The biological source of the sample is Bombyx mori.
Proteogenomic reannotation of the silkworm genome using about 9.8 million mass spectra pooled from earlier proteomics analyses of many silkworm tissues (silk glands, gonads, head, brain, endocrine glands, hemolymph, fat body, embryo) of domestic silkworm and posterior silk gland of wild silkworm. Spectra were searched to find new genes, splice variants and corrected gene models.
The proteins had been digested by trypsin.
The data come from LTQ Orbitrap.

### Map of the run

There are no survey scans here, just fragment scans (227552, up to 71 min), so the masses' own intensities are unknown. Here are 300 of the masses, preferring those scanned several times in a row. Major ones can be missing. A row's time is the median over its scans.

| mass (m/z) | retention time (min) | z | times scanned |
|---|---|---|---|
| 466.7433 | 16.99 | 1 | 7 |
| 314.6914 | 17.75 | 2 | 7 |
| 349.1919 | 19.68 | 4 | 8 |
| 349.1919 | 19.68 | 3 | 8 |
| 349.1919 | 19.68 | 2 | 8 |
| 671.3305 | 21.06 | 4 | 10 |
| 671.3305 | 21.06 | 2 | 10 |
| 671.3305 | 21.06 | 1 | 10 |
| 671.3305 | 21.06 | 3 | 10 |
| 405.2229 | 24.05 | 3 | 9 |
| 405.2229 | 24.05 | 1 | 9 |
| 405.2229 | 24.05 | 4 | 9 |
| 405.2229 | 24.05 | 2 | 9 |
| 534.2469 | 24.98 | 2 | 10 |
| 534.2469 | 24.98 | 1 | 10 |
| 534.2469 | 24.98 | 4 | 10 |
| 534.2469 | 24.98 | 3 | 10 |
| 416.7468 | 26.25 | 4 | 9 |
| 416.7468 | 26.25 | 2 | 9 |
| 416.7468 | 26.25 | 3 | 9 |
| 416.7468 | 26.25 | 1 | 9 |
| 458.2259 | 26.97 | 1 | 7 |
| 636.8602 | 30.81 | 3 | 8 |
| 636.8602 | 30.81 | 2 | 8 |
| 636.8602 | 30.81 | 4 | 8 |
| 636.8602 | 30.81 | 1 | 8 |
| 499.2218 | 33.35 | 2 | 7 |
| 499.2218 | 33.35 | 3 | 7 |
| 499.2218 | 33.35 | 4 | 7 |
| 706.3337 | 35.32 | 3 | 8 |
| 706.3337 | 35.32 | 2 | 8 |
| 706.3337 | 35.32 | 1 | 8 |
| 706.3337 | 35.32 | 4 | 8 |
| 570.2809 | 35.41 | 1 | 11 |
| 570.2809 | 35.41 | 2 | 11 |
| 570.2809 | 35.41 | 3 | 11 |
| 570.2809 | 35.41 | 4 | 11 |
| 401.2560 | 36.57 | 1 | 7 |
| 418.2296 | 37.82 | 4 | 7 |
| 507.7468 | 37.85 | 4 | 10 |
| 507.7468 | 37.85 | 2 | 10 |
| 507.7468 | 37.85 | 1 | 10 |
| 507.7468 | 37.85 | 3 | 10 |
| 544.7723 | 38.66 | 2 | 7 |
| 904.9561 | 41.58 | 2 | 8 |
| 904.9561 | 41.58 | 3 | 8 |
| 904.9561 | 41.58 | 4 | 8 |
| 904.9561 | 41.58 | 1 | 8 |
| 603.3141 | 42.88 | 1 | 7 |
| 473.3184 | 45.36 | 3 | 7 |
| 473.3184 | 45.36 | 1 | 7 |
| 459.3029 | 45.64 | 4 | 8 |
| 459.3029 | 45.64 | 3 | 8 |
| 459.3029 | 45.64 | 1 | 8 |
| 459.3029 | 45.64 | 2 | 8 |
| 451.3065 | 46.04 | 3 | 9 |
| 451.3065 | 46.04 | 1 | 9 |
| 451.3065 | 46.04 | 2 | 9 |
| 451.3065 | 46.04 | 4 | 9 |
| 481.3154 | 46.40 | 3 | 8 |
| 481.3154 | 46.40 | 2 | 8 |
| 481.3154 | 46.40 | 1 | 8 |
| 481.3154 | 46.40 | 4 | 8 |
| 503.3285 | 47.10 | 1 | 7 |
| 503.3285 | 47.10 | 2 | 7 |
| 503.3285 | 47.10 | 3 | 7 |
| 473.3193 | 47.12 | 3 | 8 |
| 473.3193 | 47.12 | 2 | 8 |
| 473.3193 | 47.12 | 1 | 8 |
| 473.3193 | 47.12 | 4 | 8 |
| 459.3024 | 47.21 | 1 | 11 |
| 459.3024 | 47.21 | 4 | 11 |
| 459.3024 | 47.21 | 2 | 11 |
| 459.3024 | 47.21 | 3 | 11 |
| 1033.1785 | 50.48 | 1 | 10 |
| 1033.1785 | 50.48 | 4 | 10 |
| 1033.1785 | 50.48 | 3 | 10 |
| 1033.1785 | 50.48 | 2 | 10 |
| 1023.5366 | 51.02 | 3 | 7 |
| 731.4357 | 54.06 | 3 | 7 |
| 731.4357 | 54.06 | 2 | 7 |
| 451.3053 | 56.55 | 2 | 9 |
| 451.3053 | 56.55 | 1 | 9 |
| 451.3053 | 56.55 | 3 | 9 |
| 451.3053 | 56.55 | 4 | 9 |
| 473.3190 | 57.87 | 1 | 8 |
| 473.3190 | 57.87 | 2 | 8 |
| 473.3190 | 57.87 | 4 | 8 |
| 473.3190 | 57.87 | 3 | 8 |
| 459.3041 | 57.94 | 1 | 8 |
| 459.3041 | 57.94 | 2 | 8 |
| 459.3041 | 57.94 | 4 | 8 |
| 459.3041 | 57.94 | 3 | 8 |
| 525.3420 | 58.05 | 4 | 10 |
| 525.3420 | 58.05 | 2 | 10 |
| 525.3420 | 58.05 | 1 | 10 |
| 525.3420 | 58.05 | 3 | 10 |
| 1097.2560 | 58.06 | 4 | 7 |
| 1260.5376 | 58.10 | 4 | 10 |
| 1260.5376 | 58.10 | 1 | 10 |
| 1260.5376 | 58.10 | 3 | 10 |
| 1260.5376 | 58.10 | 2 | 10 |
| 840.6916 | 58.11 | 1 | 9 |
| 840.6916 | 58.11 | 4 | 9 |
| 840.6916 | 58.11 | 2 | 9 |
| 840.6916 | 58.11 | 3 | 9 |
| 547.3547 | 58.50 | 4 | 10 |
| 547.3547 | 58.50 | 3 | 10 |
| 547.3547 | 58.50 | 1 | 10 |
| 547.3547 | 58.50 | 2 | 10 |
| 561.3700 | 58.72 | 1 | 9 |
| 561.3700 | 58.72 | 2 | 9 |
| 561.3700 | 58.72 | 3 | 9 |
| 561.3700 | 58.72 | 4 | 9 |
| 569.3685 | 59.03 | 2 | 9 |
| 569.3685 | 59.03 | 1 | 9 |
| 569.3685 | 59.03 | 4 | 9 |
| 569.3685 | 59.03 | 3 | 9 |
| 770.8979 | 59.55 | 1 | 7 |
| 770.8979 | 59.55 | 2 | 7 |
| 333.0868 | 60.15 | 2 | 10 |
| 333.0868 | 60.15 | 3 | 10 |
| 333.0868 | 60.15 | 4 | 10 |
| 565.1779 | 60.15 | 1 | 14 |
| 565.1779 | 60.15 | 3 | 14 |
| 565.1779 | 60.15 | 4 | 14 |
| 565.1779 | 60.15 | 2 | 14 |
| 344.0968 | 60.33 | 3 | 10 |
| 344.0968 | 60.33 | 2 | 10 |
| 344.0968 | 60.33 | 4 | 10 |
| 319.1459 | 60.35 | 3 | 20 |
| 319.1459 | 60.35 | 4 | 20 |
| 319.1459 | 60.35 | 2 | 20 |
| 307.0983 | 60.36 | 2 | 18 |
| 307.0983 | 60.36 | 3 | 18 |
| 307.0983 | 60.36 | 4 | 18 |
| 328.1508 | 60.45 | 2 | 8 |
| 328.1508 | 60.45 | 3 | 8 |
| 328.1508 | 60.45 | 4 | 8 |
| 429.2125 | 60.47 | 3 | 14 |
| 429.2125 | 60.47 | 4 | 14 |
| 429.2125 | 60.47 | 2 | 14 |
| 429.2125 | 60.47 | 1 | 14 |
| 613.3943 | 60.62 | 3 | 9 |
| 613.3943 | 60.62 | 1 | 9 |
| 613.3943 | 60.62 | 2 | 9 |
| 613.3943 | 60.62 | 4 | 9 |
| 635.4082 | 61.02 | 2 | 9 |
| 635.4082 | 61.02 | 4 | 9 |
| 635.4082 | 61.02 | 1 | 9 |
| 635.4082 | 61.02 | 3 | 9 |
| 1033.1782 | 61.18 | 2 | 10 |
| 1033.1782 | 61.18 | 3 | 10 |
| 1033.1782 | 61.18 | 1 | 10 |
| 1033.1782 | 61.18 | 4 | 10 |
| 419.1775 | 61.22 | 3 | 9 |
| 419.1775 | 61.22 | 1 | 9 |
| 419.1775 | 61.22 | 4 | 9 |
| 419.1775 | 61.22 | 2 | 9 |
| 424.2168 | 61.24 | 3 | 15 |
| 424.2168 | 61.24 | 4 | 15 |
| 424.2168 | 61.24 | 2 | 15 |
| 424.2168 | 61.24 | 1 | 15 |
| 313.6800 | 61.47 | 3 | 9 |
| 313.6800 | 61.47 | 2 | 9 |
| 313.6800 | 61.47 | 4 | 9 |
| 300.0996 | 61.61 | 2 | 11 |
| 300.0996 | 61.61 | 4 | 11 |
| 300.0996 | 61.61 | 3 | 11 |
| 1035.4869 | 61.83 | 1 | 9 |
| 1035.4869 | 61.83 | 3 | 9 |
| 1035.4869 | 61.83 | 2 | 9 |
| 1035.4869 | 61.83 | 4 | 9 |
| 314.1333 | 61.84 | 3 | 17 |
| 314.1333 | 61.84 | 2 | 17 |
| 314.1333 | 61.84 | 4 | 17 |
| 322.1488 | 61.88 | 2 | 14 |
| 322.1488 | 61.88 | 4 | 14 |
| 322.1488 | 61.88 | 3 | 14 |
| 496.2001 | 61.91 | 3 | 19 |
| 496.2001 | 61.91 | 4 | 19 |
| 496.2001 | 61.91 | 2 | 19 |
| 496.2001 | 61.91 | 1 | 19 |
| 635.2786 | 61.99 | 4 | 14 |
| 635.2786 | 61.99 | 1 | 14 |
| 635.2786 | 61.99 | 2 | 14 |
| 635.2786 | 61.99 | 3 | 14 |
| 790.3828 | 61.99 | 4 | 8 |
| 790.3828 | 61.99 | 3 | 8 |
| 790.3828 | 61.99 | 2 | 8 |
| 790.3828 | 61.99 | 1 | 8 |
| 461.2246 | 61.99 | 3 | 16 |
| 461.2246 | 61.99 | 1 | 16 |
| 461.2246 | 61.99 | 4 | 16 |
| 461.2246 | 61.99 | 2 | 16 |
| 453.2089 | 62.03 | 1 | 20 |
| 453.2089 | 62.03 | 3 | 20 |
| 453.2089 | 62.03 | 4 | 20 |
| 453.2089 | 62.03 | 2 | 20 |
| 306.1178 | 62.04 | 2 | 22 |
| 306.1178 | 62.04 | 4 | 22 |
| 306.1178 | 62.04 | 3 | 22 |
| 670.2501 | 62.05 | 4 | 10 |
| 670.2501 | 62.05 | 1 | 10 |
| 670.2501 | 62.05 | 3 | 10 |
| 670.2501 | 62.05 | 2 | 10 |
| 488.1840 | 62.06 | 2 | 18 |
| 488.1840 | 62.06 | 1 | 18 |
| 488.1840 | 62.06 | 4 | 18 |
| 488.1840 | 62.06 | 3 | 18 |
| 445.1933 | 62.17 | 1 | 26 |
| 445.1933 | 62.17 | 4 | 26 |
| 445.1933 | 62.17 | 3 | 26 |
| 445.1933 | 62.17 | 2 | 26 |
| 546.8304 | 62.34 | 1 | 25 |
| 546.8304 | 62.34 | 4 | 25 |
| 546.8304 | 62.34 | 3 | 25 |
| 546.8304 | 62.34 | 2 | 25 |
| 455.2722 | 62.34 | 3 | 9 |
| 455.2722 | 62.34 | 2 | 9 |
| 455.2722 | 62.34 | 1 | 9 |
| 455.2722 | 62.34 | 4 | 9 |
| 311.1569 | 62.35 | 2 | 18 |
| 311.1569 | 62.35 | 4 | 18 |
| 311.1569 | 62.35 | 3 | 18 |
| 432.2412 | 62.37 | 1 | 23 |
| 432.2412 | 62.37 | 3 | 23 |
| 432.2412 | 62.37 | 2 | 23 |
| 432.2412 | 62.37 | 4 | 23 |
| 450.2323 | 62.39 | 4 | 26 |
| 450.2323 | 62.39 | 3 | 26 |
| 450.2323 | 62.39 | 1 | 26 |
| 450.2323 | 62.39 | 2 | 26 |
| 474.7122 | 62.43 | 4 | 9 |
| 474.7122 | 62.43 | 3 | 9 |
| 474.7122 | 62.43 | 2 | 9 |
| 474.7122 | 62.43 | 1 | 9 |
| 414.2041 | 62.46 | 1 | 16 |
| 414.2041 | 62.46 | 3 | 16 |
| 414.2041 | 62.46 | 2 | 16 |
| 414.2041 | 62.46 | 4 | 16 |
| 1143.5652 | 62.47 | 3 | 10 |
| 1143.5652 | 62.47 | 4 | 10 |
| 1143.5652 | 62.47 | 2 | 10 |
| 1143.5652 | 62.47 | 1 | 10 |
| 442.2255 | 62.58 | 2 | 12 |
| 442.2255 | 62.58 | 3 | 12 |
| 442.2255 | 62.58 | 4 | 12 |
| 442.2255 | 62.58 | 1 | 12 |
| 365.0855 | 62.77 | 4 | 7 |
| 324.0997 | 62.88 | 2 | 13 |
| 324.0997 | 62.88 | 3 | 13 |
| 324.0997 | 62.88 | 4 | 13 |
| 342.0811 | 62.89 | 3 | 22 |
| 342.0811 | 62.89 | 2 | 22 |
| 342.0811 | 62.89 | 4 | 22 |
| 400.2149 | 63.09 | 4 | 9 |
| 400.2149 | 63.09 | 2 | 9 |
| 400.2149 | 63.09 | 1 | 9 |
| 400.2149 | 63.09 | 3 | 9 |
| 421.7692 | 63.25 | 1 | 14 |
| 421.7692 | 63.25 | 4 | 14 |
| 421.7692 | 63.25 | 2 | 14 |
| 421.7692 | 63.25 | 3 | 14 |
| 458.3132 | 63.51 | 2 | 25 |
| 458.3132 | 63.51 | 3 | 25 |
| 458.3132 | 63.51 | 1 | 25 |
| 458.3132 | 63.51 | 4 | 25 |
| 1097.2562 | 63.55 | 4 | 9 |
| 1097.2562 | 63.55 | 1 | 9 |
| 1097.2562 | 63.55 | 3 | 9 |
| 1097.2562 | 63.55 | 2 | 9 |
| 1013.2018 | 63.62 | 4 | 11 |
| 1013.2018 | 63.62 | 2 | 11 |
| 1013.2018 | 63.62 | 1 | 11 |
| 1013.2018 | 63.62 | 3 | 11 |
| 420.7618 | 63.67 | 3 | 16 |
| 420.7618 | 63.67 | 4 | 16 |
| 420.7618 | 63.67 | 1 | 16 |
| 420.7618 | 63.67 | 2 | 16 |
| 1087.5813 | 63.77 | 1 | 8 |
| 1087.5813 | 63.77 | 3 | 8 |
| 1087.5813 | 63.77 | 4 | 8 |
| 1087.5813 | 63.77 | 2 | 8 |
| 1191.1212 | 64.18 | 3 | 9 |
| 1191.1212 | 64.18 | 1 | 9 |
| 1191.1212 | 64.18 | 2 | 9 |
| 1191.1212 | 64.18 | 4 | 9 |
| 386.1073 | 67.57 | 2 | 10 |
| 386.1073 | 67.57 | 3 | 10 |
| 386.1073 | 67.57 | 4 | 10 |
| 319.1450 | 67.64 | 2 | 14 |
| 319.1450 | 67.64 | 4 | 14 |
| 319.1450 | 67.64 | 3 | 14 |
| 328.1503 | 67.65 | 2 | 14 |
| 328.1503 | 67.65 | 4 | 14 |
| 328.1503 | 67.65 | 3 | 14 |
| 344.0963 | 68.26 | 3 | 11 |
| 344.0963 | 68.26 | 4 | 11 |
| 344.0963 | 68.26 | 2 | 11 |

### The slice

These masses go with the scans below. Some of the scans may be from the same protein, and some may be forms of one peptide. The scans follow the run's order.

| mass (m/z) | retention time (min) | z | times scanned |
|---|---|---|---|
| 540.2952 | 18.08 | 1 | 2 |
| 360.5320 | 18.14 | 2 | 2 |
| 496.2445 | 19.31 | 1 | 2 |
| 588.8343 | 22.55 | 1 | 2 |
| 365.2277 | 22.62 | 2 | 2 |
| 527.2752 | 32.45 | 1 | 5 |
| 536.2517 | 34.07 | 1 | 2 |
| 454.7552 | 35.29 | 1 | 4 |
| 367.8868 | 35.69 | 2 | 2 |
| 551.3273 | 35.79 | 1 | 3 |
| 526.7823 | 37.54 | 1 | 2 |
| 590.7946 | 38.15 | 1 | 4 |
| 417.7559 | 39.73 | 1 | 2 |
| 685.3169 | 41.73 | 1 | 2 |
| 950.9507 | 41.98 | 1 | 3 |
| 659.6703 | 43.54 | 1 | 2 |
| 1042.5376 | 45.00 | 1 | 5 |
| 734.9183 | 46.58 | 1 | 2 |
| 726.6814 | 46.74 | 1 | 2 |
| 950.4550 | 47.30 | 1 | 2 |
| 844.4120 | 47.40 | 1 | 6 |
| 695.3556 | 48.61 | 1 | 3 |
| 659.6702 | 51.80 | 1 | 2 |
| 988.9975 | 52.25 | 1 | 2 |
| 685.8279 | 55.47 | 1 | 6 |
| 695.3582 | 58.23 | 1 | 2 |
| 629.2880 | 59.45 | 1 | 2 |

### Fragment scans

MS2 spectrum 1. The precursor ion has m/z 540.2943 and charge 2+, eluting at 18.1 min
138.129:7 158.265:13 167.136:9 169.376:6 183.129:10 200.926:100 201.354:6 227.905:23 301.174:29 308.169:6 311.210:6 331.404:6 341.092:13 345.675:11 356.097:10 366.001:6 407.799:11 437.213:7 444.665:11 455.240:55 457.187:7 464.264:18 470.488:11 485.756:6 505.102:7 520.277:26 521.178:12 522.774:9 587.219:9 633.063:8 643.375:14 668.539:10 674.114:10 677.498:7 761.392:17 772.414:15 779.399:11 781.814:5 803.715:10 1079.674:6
Identified fragments:
ion	m/z
y7+	643.375
y8+ +E	772.414
y9++ +H	455.240
b3+ +AVH	308.169
b4+ +E	437.213
b8+	779.399
b8-H2O+	761.392
Call: AVHEGATIPGK (90%)

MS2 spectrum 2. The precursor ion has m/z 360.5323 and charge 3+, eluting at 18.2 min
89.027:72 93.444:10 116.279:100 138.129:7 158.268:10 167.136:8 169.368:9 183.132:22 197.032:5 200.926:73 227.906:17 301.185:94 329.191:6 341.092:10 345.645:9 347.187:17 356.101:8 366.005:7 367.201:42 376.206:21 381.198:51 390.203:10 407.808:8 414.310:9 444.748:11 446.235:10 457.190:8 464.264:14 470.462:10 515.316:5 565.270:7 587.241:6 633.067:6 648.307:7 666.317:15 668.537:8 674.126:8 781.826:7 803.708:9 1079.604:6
Identified fragments:
ion	m/z
y3+ +PGK	301.185
y5+ +TI	515.316
b6+	565.270
b7+ +T	666.317
b8++ +I	390.203
y9-H2O++	446.235
b7-H2O+	648.307
b8-H2O++	381.198
Call: AVHEGATIPGK (90%)

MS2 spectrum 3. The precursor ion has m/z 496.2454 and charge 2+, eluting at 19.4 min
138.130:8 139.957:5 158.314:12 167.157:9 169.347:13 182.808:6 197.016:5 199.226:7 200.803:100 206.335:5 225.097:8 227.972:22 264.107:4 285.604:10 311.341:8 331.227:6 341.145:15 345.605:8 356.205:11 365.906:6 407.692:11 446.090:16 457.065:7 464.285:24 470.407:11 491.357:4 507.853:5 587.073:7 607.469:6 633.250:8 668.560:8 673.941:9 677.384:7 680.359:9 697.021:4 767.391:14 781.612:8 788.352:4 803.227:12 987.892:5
Identified fragments:
ion	m/z
y6+	680.359
y7+ +S	767.391
b2+ +SH	225.097
b7+	788.352
Call: SHSSLFEGK (65%)

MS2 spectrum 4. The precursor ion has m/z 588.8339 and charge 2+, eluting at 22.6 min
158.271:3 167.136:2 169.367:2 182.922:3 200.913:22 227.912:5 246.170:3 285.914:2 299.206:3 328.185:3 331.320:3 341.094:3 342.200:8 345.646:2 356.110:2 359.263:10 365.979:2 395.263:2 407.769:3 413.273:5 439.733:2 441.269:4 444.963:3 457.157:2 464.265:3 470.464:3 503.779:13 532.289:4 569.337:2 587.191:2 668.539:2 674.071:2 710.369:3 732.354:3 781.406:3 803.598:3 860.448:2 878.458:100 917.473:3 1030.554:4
Identified fragments:
ion	m/z
y6+	710.369
y7+ +A	781.406
y8+ +P	878.458
y8++	439.733
y9++ +K	503.779
y10++ +G	532.289
b3+ +LGK	299.206
b9+	917.473
b10+ +I	1030.554
y8-H2O+	860.448
Call: LGKPASYEAIK (99%)

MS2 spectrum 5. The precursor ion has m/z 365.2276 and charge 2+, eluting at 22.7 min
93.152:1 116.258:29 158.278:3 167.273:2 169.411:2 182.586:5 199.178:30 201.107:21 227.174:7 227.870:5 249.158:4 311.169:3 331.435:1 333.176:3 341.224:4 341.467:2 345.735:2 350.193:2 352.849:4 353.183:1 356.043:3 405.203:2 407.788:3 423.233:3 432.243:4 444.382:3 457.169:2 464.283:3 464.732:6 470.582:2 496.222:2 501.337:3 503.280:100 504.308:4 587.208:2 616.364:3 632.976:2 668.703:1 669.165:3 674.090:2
Identified fragments:
ion	m/z
y3+ +GQ(deam)K	333.176
y4+ +V	432.243
y5+ +A	503.280
y6+ +I	616.364
b2+ +LI	227.174
a2+	199.178
Call: LIAVGQ(deam)K (80%)

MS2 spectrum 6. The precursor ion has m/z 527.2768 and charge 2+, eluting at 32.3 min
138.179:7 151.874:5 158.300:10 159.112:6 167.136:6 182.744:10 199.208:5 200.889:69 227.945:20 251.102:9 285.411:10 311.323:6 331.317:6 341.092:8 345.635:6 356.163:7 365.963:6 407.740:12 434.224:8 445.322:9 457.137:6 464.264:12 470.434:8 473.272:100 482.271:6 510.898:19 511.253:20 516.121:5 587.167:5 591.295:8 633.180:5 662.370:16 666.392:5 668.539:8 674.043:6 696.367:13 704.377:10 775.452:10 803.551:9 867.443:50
Identified fragments:
ion	m/z
y5+	591.295
y6+ +L	704.377
y7+ +Y	867.443
y7++	434.224
a2+	159.112
Call: SVYLN(deam)LN(deam)TK (25%)

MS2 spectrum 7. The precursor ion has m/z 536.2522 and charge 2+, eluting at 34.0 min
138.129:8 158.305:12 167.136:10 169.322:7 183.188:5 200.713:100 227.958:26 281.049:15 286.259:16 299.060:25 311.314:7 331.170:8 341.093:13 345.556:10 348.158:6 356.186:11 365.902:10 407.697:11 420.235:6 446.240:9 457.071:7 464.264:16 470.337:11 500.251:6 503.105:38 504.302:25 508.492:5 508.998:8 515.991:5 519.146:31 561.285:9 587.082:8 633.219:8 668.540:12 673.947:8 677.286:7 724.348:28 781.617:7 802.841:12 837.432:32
Identified fragments:
ion	m/z
y5+	561.285
y6+ +Y	724.348
y7+ +I	837.432
b3+ +SM(ox)I	348.158
Call: SM(ox)IYALDDK (40%)

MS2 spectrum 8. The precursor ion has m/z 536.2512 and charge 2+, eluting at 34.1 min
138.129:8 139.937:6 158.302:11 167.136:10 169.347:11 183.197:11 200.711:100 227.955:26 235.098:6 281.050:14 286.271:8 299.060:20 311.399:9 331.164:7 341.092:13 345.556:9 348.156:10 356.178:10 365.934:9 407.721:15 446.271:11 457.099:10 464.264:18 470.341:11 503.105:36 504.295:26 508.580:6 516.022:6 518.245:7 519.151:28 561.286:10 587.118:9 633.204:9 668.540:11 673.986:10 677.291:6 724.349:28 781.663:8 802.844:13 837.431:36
Identified fragments:
ion	m/z
y5+	561.286
y6+ +Y	724.349
y7+ +I	837.431
b3+ +SM(ox)I	348.156
Call: SM(ox)IYALDDK (30%)

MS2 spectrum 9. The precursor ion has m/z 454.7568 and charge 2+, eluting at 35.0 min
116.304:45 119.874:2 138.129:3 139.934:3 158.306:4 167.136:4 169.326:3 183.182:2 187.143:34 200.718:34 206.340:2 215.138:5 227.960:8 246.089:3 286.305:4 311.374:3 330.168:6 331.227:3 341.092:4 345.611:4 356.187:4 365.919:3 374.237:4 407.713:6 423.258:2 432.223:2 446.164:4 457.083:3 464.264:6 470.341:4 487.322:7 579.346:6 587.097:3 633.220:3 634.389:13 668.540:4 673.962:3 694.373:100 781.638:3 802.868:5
Identified fragments: nothing assigned
Call: unassigned

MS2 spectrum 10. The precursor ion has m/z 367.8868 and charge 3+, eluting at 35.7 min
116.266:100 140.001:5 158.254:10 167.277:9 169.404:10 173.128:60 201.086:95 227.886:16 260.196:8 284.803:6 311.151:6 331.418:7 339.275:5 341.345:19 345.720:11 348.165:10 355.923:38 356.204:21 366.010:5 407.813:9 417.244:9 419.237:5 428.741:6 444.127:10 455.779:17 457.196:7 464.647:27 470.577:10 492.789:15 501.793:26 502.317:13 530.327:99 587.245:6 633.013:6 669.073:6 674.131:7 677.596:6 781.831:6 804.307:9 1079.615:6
Identified fragments:
ion	m/z
y2+ +IK	260.196
y4+ +Q(deam)L	502.317
y9++	501.793
y8-H2O++	428.741
y9-H2O++	492.789
Call: VKLDGSQ(deam)LIK (30%)

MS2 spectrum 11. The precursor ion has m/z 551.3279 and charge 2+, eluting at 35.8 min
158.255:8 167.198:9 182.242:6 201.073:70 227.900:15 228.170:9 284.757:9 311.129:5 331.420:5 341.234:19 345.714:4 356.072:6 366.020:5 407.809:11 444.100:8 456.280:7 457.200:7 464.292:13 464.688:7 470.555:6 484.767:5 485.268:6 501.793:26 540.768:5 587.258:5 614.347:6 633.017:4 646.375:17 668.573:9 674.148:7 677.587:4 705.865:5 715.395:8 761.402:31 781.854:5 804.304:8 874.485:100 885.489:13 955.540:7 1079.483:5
Identified fragments:
ion	m/z
y6+	646.375
y7+ +D	761.402
y8+ +L	874.485
y9++ +K	501.793
b2+ +VK	228.170
b4+ +LD	456.280
b9+	955.540
Call: VKLDGSQ(deam)LIK (90%)

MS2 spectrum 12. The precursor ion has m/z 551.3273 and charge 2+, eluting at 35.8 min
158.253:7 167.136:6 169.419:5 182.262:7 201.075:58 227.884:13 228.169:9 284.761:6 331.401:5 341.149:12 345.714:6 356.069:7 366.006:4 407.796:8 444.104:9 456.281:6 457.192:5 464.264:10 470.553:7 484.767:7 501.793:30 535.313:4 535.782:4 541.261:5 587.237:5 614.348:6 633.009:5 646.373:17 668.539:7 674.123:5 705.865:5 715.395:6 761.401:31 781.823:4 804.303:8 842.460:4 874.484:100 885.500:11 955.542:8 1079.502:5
Same precursor as scan 11 and at about the same time. Recurring here: scan 11's b2+, b4+, b9+, y6+, y7+, y8+ and y9++.
Identified fragments:
ion	m/z
y6+	646.373
y7+ +D	761.401
y8+ +L	874.484
y9++ +K	501.793
b2+ +VK	228.169
b4+ +LD	456.281
b8+	842.460
b9+ +I	955.542
Call: VKLDGSQ(deam)LIK (95%)

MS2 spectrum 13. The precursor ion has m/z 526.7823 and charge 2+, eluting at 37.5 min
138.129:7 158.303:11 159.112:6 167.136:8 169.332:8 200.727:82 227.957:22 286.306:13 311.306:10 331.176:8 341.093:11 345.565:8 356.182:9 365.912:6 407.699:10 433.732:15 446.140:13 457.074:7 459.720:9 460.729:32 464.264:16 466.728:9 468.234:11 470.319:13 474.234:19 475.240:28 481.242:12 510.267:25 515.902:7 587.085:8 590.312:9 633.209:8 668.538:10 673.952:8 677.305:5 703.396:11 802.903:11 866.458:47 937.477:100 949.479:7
Identified fragments:
ion	m/z
y5+	590.312
y6+ +L	703.396
y7+ +Y	866.458
y7++	433.732
a2+	159.112
Call: SVYLN(deam)LNTK (35%); alternatively SVYLNLN(deam)TK (10%)
These differ only in where the modification sits.

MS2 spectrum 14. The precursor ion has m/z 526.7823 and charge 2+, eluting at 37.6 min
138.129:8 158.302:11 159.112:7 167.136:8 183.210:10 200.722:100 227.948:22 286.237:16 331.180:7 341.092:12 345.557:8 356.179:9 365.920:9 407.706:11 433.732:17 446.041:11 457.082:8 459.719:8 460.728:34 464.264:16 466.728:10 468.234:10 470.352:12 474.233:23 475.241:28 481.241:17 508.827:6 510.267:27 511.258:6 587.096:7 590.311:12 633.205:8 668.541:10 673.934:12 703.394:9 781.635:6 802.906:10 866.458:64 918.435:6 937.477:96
Identified fragments:
ion	m/z
y5+	590.311
y6+ +L	703.394
y7+ +Y	866.458
y7++	433.732
a2+	159.112
Call: SVYLN(deam)LNTK (30%); alternatively SVYLNLN(deam)TK (10%)
These differ only in where the modification sits.

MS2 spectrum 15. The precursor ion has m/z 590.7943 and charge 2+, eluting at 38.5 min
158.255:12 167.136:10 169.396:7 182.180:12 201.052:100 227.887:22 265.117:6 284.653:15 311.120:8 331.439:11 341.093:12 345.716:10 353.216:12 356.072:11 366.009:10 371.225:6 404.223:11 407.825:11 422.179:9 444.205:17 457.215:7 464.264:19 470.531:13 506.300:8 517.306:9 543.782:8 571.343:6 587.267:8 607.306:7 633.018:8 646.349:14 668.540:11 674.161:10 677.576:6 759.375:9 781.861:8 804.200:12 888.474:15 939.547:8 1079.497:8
Identified fragments:
ion	m/z
y4+	404.223
y5+ +I	517.306
y6+ +Q(deam)	646.349
y8+ +EL	888.474
a2+	265.117
Call: YQ(deam)ELQ(deam)ITAGR (75%)

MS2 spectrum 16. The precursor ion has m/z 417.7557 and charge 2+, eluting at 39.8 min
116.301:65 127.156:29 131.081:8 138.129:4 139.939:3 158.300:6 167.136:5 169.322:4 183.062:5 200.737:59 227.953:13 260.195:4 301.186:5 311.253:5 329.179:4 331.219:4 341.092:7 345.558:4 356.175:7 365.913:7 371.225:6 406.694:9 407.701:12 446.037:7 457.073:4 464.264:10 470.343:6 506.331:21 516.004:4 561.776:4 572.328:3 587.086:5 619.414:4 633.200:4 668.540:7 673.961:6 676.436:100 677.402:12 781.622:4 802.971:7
Identified fragments:
ion	m/z
y2+ +LK	260.195
y4+ +FV	506.331
y5+ +I	619.414
y6+ +G	676.436
b4+	329.179
a2+	131.081
a4+	301.186
Call: SAGIFVLK (98%)

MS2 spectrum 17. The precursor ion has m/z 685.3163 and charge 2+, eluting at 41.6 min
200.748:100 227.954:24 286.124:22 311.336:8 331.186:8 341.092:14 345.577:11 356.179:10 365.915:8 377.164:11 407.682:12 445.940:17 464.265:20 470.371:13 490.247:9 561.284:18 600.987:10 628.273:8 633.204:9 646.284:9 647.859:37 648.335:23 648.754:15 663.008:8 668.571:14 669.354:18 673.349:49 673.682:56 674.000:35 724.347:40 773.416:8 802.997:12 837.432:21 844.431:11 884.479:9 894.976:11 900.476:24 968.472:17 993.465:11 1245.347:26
Identified fragments:
ion	m/z
y3+ +DDK	377.164
y4+ +L	490.247
y5+ +A	561.284
y6+ +Y	724.347
y7+ +I	837.432
y8+ +M	968.472
b7+	646.284
b10+ +YAL	993.465
b7-H2O+	628.273
Call: AADGSMIYALDDK (99%)

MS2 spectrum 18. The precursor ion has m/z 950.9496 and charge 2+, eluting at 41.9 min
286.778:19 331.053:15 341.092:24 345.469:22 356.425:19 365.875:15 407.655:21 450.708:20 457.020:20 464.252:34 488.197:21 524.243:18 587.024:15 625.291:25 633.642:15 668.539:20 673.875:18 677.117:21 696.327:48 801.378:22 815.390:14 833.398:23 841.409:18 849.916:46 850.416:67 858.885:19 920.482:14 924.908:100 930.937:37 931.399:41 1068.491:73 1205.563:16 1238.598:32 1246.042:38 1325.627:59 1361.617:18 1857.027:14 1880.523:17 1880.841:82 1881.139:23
Identified fragments:
ion	m/z
y4+	524.243
y5+ +T	625.291
y6+ +A	696.327
y10+	1068.491
y12+ +GI	1238.598
y13+ +S	1325.627
b8+	833.398
b12+	1205.563
b8-H2O+	815.390
b9-NH3+	931.399
Call: EFGEISGIN(deam)SGIATAYDR (85%)

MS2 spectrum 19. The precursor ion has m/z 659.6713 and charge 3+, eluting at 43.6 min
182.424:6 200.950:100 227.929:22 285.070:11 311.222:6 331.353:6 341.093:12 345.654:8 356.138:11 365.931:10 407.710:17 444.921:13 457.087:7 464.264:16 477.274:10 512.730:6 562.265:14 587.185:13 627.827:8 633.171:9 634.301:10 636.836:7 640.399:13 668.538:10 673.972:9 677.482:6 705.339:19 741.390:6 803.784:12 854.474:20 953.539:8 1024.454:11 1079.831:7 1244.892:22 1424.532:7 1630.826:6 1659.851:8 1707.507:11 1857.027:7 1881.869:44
Identified fragments:
ion	m/z
y6+	634.301
y7+ +A	705.339
y10+ +N(deam)GF	1024.454
y10++	512.730
y11++ +V	562.265
b6+	741.390
b7+ +I	854.474
b8+ +V	953.539
b8++	477.274
b11++ +N(deam)GF	636.836
b11-H2O++	627.827
Call: IHLETFIVN(deam)GFASDIN(deam)GK (75%)

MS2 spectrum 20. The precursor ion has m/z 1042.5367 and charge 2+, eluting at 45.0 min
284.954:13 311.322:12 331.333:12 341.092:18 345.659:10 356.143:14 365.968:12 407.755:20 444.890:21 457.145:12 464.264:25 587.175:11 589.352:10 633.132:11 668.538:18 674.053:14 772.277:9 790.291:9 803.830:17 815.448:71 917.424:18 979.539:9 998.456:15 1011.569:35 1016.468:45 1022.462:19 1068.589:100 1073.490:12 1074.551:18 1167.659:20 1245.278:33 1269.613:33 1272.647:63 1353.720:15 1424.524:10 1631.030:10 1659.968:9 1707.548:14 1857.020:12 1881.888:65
Identified fragments:
ion	m/z
y5+	589.352
y7+ +PE	815.448
y9+ +PV	1011.569
y10+ +G	1068.589
y11+ +V	1167.659
y13+ +GQ(deam)	1353.720
b9+	1016.468
b10+ +G	1073.490
b12+ +PV	1269.613
b9-H2O+	998.456
Call: AFVYSYGQ(deam)VGPVPELTDIK (90%)

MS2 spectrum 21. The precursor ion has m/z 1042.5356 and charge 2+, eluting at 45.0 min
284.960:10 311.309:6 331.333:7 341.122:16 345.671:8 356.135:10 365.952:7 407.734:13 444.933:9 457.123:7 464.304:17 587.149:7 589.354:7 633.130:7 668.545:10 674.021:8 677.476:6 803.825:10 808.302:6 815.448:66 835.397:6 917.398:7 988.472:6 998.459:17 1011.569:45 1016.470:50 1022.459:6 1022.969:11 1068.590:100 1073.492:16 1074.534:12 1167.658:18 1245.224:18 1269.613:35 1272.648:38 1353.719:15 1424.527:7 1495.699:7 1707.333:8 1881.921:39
Same precursor as scan 20 and at about the same time. The peaks in common include that scan's b10+, b12+, y5+, y7+, y9+, y10+, y11+ and y13+.
Identified fragments:
ion	m/z
y5+	589.354
y7+ +PE	815.448
y9+ +PV	1011.569
y10+ +G	1068.590
y11+ +V	1167.658
y13+ +GQ(deam)	1353.719
b8+	917.398
b9+ +V	1016.470
b10+ +G	1073.492
b12+ +PV	1269.613
b14+ +PE	1495.699
b9-H2O+	998.459
a9+	988.472
Call: AFVYSYGQ(deam)VGPVPELTDIK (90%)

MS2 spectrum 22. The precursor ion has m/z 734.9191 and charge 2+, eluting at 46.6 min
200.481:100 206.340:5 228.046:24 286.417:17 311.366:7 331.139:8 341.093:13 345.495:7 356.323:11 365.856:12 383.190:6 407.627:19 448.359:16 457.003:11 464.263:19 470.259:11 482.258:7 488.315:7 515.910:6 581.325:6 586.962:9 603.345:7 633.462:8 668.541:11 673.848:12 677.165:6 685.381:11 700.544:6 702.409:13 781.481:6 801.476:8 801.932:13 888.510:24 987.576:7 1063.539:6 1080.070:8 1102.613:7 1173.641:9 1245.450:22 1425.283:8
Identified fragments:
ion	m/z
y4+	488.315
y5+ +D	603.345
y6+ +V	702.409
y7+ +V	801.476
y8+ +S	888.510
y9+ +V	987.576
y10+ +N(deam)	1102.613
y11+ +A	1173.641
y13++ +PV	685.381
b5+	482.258
b6+ +V	581.325
int(PVAN(deam))	383.190
Call: VPVAN(deam)VSVVDLTVR (99%)

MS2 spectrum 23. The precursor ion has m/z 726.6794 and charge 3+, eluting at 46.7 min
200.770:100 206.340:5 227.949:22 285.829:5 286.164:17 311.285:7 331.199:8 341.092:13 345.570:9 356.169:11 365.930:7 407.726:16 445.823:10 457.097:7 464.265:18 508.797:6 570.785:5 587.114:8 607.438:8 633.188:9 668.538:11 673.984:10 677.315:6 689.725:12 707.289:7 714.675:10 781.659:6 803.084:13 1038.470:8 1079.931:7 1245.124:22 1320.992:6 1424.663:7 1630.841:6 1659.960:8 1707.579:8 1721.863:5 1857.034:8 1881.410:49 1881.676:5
Identified fragments: nothing assigned
Call: no reliable match

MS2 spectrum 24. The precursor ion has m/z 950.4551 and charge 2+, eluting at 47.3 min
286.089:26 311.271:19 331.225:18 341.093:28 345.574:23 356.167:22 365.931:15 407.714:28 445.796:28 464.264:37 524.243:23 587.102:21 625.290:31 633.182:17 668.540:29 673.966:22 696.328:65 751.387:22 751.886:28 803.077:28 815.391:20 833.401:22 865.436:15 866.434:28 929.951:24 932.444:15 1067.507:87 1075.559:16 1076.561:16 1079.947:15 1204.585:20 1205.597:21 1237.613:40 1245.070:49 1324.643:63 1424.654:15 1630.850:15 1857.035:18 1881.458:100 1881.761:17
Compared with scan 18, this peptide measures about 0.99 Da lighter. Recurring here: that scan's b8+, y4+, y5+ and y6+. Moved by the same mass: that scan's b12+ to 1204.585, y10+ to 1067.507, y12+ to 1237.613, y13+ to 1324.643.
Identified fragments:
ion	m/z
y4+	524.243
y5+ +T	625.290
y6+ +A	696.328
y8+ +GI	866.434
y10+ +NS	1067.507
y12+ +GI	1237.613
y13+ +S	1324.643
b8+	833.401
b12+	1204.585
b8-H2O+	815.391
b12+ isotope	1205.597
Call: EFGEISGINSGIATAYDR (90%)

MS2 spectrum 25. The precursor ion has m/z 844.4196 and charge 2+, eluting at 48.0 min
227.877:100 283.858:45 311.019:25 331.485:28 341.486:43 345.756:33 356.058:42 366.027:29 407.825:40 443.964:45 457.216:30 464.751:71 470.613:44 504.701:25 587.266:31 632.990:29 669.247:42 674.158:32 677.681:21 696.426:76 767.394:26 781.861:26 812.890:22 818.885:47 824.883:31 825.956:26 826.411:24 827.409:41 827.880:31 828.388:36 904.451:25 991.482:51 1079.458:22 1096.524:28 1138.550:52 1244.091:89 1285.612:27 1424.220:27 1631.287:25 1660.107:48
Identified fragments:
ion	m/z
y7+	767.394
y8+ +H	904.451
y9+ +S	991.482
y10+ +F	1138.550
y11+ +F	1285.612
Call: TSTLFFSHSSLFEGK (85%)

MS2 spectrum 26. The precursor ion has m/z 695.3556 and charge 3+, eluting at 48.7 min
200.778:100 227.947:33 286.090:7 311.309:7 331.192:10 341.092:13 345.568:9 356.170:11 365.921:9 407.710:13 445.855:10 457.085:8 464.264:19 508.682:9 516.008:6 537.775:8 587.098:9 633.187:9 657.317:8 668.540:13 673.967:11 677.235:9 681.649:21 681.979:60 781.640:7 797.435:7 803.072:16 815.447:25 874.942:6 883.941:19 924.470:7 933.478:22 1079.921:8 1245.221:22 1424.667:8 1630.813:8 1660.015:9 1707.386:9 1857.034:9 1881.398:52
Identified fragments:
ion	m/z
y7+	815.447
y16++	883.941
y17++ +V	933.478
y7-H2O+	797.435
y16-H2O++	874.942
y17-H2O++	924.470
Call: AFVYSYGQ(deam)VGPVPELTDIK (55%)

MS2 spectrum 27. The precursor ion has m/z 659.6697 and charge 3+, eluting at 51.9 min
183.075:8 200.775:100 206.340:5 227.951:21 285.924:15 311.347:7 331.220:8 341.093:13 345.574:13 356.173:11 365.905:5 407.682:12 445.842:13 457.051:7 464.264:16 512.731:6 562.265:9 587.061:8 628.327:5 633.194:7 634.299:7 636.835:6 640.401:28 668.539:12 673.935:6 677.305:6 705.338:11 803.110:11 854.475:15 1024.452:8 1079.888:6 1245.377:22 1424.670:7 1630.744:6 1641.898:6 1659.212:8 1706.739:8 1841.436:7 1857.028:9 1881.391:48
Identified fragments:
ion	m/z
y6+	634.299
y7+ +A	705.338
y10+ +N(deam)GF	1024.452
y10++	512.731
y11++ +V	562.265
b7+	854.475
b11++	636.835
Call: IHLETFIVN(deam)GFASDIN(deam)GK (60%)

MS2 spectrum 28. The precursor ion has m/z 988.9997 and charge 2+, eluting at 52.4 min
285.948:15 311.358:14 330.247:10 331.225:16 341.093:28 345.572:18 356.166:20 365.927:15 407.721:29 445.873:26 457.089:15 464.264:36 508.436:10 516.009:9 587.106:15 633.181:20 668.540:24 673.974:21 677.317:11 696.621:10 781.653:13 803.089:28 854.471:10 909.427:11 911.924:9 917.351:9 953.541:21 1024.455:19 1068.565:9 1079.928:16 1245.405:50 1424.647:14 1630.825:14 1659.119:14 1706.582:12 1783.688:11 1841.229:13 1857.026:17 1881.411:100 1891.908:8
Identified fragments:
ion	m/z
y9+	909.427
y10+ +N(deam)	1024.455
b7+	854.471
b8+ +V	953.541
b9+ +N(deam)	1068.565
Call: IHLETFIVN(deam)GFASDIN(deam)GK (45%)

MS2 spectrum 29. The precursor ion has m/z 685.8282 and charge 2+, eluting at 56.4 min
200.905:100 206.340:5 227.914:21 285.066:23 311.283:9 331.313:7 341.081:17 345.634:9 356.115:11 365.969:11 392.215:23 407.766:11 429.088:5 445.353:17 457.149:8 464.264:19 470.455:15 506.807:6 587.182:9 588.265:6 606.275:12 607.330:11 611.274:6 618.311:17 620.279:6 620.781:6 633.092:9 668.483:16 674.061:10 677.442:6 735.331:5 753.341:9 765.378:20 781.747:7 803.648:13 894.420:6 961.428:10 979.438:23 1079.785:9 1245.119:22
Identified fragments:
ion	m/z
y3+ +PYL	392.215
y5+ +PE	618.311
y6+ +F	765.378
y7+ +E	894.420
b5+	606.275
b6+ +F	753.341
b8+ +PE	979.438
b5-H2O+	588.265
b6-H2O+	735.331
b8-H2O+	961.428
Call: EVTFEFPEPYL (90%)

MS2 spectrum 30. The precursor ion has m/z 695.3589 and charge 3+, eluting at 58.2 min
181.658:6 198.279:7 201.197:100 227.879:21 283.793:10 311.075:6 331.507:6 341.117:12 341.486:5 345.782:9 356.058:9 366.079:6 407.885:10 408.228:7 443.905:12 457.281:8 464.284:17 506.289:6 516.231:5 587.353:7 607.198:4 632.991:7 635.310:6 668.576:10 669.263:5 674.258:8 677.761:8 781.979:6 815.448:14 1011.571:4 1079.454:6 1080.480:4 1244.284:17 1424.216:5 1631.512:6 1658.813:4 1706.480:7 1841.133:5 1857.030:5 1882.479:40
Identified fragments:
ion	m/z
y7+	815.448
y7++	408.228
y9+ +PV	1011.571
y9++	506.289
Call: AFVYSYGQ(deam)VGPVPELTDIK (25%); alternatively AFVYSYGQVGPVPELTDIK at M+1 (20%)
A deamidated peptide is hard to tell from a heavier isotope of the unmodified one.

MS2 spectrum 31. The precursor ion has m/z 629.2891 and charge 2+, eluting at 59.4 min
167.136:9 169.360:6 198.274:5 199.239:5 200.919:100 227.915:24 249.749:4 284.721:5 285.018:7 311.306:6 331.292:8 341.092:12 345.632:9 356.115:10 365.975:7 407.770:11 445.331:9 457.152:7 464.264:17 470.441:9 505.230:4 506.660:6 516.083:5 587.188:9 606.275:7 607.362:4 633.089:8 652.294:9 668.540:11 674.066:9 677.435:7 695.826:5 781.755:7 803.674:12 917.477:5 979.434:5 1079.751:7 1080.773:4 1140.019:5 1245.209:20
Identified fragments:
ion	m/z
y4+	505.230
y5+ +F	652.294
b5+	606.275
b8+ +FPE	979.434
Call: EVTFEFPEPY (50%)

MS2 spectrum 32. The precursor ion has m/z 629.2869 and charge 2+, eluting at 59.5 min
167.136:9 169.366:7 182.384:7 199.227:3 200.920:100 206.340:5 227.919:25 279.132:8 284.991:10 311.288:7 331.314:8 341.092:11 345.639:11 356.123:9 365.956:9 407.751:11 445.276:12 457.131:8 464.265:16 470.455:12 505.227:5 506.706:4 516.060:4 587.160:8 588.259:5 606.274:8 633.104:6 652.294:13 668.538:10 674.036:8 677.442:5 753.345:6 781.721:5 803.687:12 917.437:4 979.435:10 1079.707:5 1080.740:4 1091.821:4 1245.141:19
Compared with scan 29, this peptide measures about 113.08 Da lighter. The peaks in common include scan 29's b5+, b6+ and b8+. Moved by the same mass: that scan's y3+ to 279.132 (y2+ here), y5+ to 505.227 (y4+ here), y6+ to 652.294 (y5+ here).
Identified fragments:
ion	m/z
y2+ +PY	279.132
y4+ +PE	505.227
y5+ +F	652.294
b5+	606.274
b6+ +F	753.345
b8+ +PE	979.435
b5-H2O+	588.259
Call: EVTFEFPEPY (60%)

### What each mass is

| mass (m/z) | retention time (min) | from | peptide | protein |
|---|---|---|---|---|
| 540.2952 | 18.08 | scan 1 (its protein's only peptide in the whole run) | AVHEGATIPGK | Farnesoic acid O-methyl transferase domain-containing protein (A0A8R2ALF6) (rests on one peptide) |
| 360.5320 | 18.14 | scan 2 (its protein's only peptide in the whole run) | AVHEGATIPGK | Farnesoic acid O-methyl transferase domain-containing protein (A0A8R2ALF6) (rests on one peptide) |
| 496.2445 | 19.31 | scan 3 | SHSSLFEGK (uncertain) | Ommochrome-binding protein-like (A0A8R2QZG2), if the peptide is right |
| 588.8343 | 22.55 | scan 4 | LGKPASYEAIK | BmGAPDH |
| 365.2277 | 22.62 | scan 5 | LIAVGQ(deam)K (uncertain) | Ommochrome-binding protein-like (A0A8R2QZG2), if the peptide is right |
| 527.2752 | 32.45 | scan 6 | SVYLN(deam)LN(deam)TK (only a guess) | Ommochrome-binding protein-like (A0A8R2QZG2), if the peptide is right |
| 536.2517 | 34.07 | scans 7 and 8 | SM(ox)IYALDDK (only a guess) | Ommochrome-binding protein-like (A0A8R2QZG2), if the peptide is right |
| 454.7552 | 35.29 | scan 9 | not assigned | - |
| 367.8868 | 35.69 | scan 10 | VKLDGSQ(deam)LIK (only a guess) | 40S ribosomal protein S7 (A0A8R2M6H9), if the peptide is right |
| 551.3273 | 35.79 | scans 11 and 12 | VKLDGSQ(deam)LIK | 40S ribosomal protein S7 (A0A8R2M6H9) |
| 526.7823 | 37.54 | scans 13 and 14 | SVYLN(deam)LNTK (only a guess) | Ommochrome-binding protein-like (A0A8R2QZG2), if the peptide is right |
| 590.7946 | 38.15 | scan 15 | YQ(deam)ELQ(deam)ITAGR (uncertain) | - |
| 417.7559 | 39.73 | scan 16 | SAGIFVLK | Ommochrome-binding protein-like (A0A8R2QZG2) |
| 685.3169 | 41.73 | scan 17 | AADGSMIYALDDK | Ommochrome-binding protein-like (A0A8R2QZG2) |
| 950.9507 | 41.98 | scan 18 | EFGEISGIN(deam)SGIATAYDR | Ommochrome-binding protein-like (A0A8R2QZG2) |
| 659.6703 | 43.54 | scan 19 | IHLETFIVN(deam)GFASDIN(deam)GK (uncertain) | Ommochrome-binding protein-like (A0A8R2QZG2), if the peptide is right |
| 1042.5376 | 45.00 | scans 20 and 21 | AFVYSYGQ(deam)VGPVPELTDIK | Ommochrome-binding protein-like (A0A8R2QZG2) |
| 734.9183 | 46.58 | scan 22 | VPVAN(deam)VSVVDLTVR | BmGAPDH |
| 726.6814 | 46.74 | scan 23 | not assigned | - |
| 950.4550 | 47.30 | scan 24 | EFGEISGINSGIATAYDR | Ommochrome-binding protein-like (A0A8R2QZG2) |
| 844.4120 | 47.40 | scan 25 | TSTLFFSHSSLFEGK | Ommochrome-binding protein-like (A0A8R2QZG2) |
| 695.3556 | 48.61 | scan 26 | AFVYSYGQ(deam)VGPVPELTDIK (uncertain) | Ommochrome-binding protein-like (A0A8R2QZG2), if the peptide is right |
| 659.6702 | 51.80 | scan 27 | IHLETFIVN(deam)GFASDIN(deam)GK (uncertain) | Ommochrome-binding protein-like (A0A8R2QZG2), if the peptide is right |
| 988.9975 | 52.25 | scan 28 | IHLETFIVN(deam)GFASDIN(deam)GK (only a guess) | Ommochrome-binding protein-like (A0A8R2QZG2), if the peptide is right |
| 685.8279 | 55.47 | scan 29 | EVTFEFPEPYL | 40S ribosomal protein S7 (A0A8R2M6H9) |
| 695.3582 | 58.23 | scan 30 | AFVYSYGQ(deam)VGPVPELTDIK (only a guess) | Ommochrome-binding protein-like (A0A8R2QZG2), if the peptide is right |
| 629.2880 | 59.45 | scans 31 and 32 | EVTFEFPEPY (uncertain) | 40S ribosomal protein S7 (A0A8R2M6H9), if the peptide is right |

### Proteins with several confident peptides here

- Scans 4 and 22: 2 peptides of Glyceraldehyde-3-phosphate dehydrogenase (BmGAPDH, Q1EPM0). These scans cover residues 232-256 of its 332 residues.
- Scans 11, 12 and 29: 2 peptides of 40S ribosomal protein S7 (692716, A0A8R2M6H9). These scans cover residues 142-151 and 180-190 of its 190 residues. Scans 10, 31 and 32 may belong here too.
- Scans 16, 17, 18, 20, 21, 24 and 25: 5 peptides of Ommochrome-binding protein-like (A0A8R2QZG2). These scans cover residues 59-73, 87-104, 159-177, 194-201 and 264-276 of its 283 residues. Scans 3, 5, 6, 7, 8, 13, 14, 19, 26, 27, 28 and 30 may belong here too.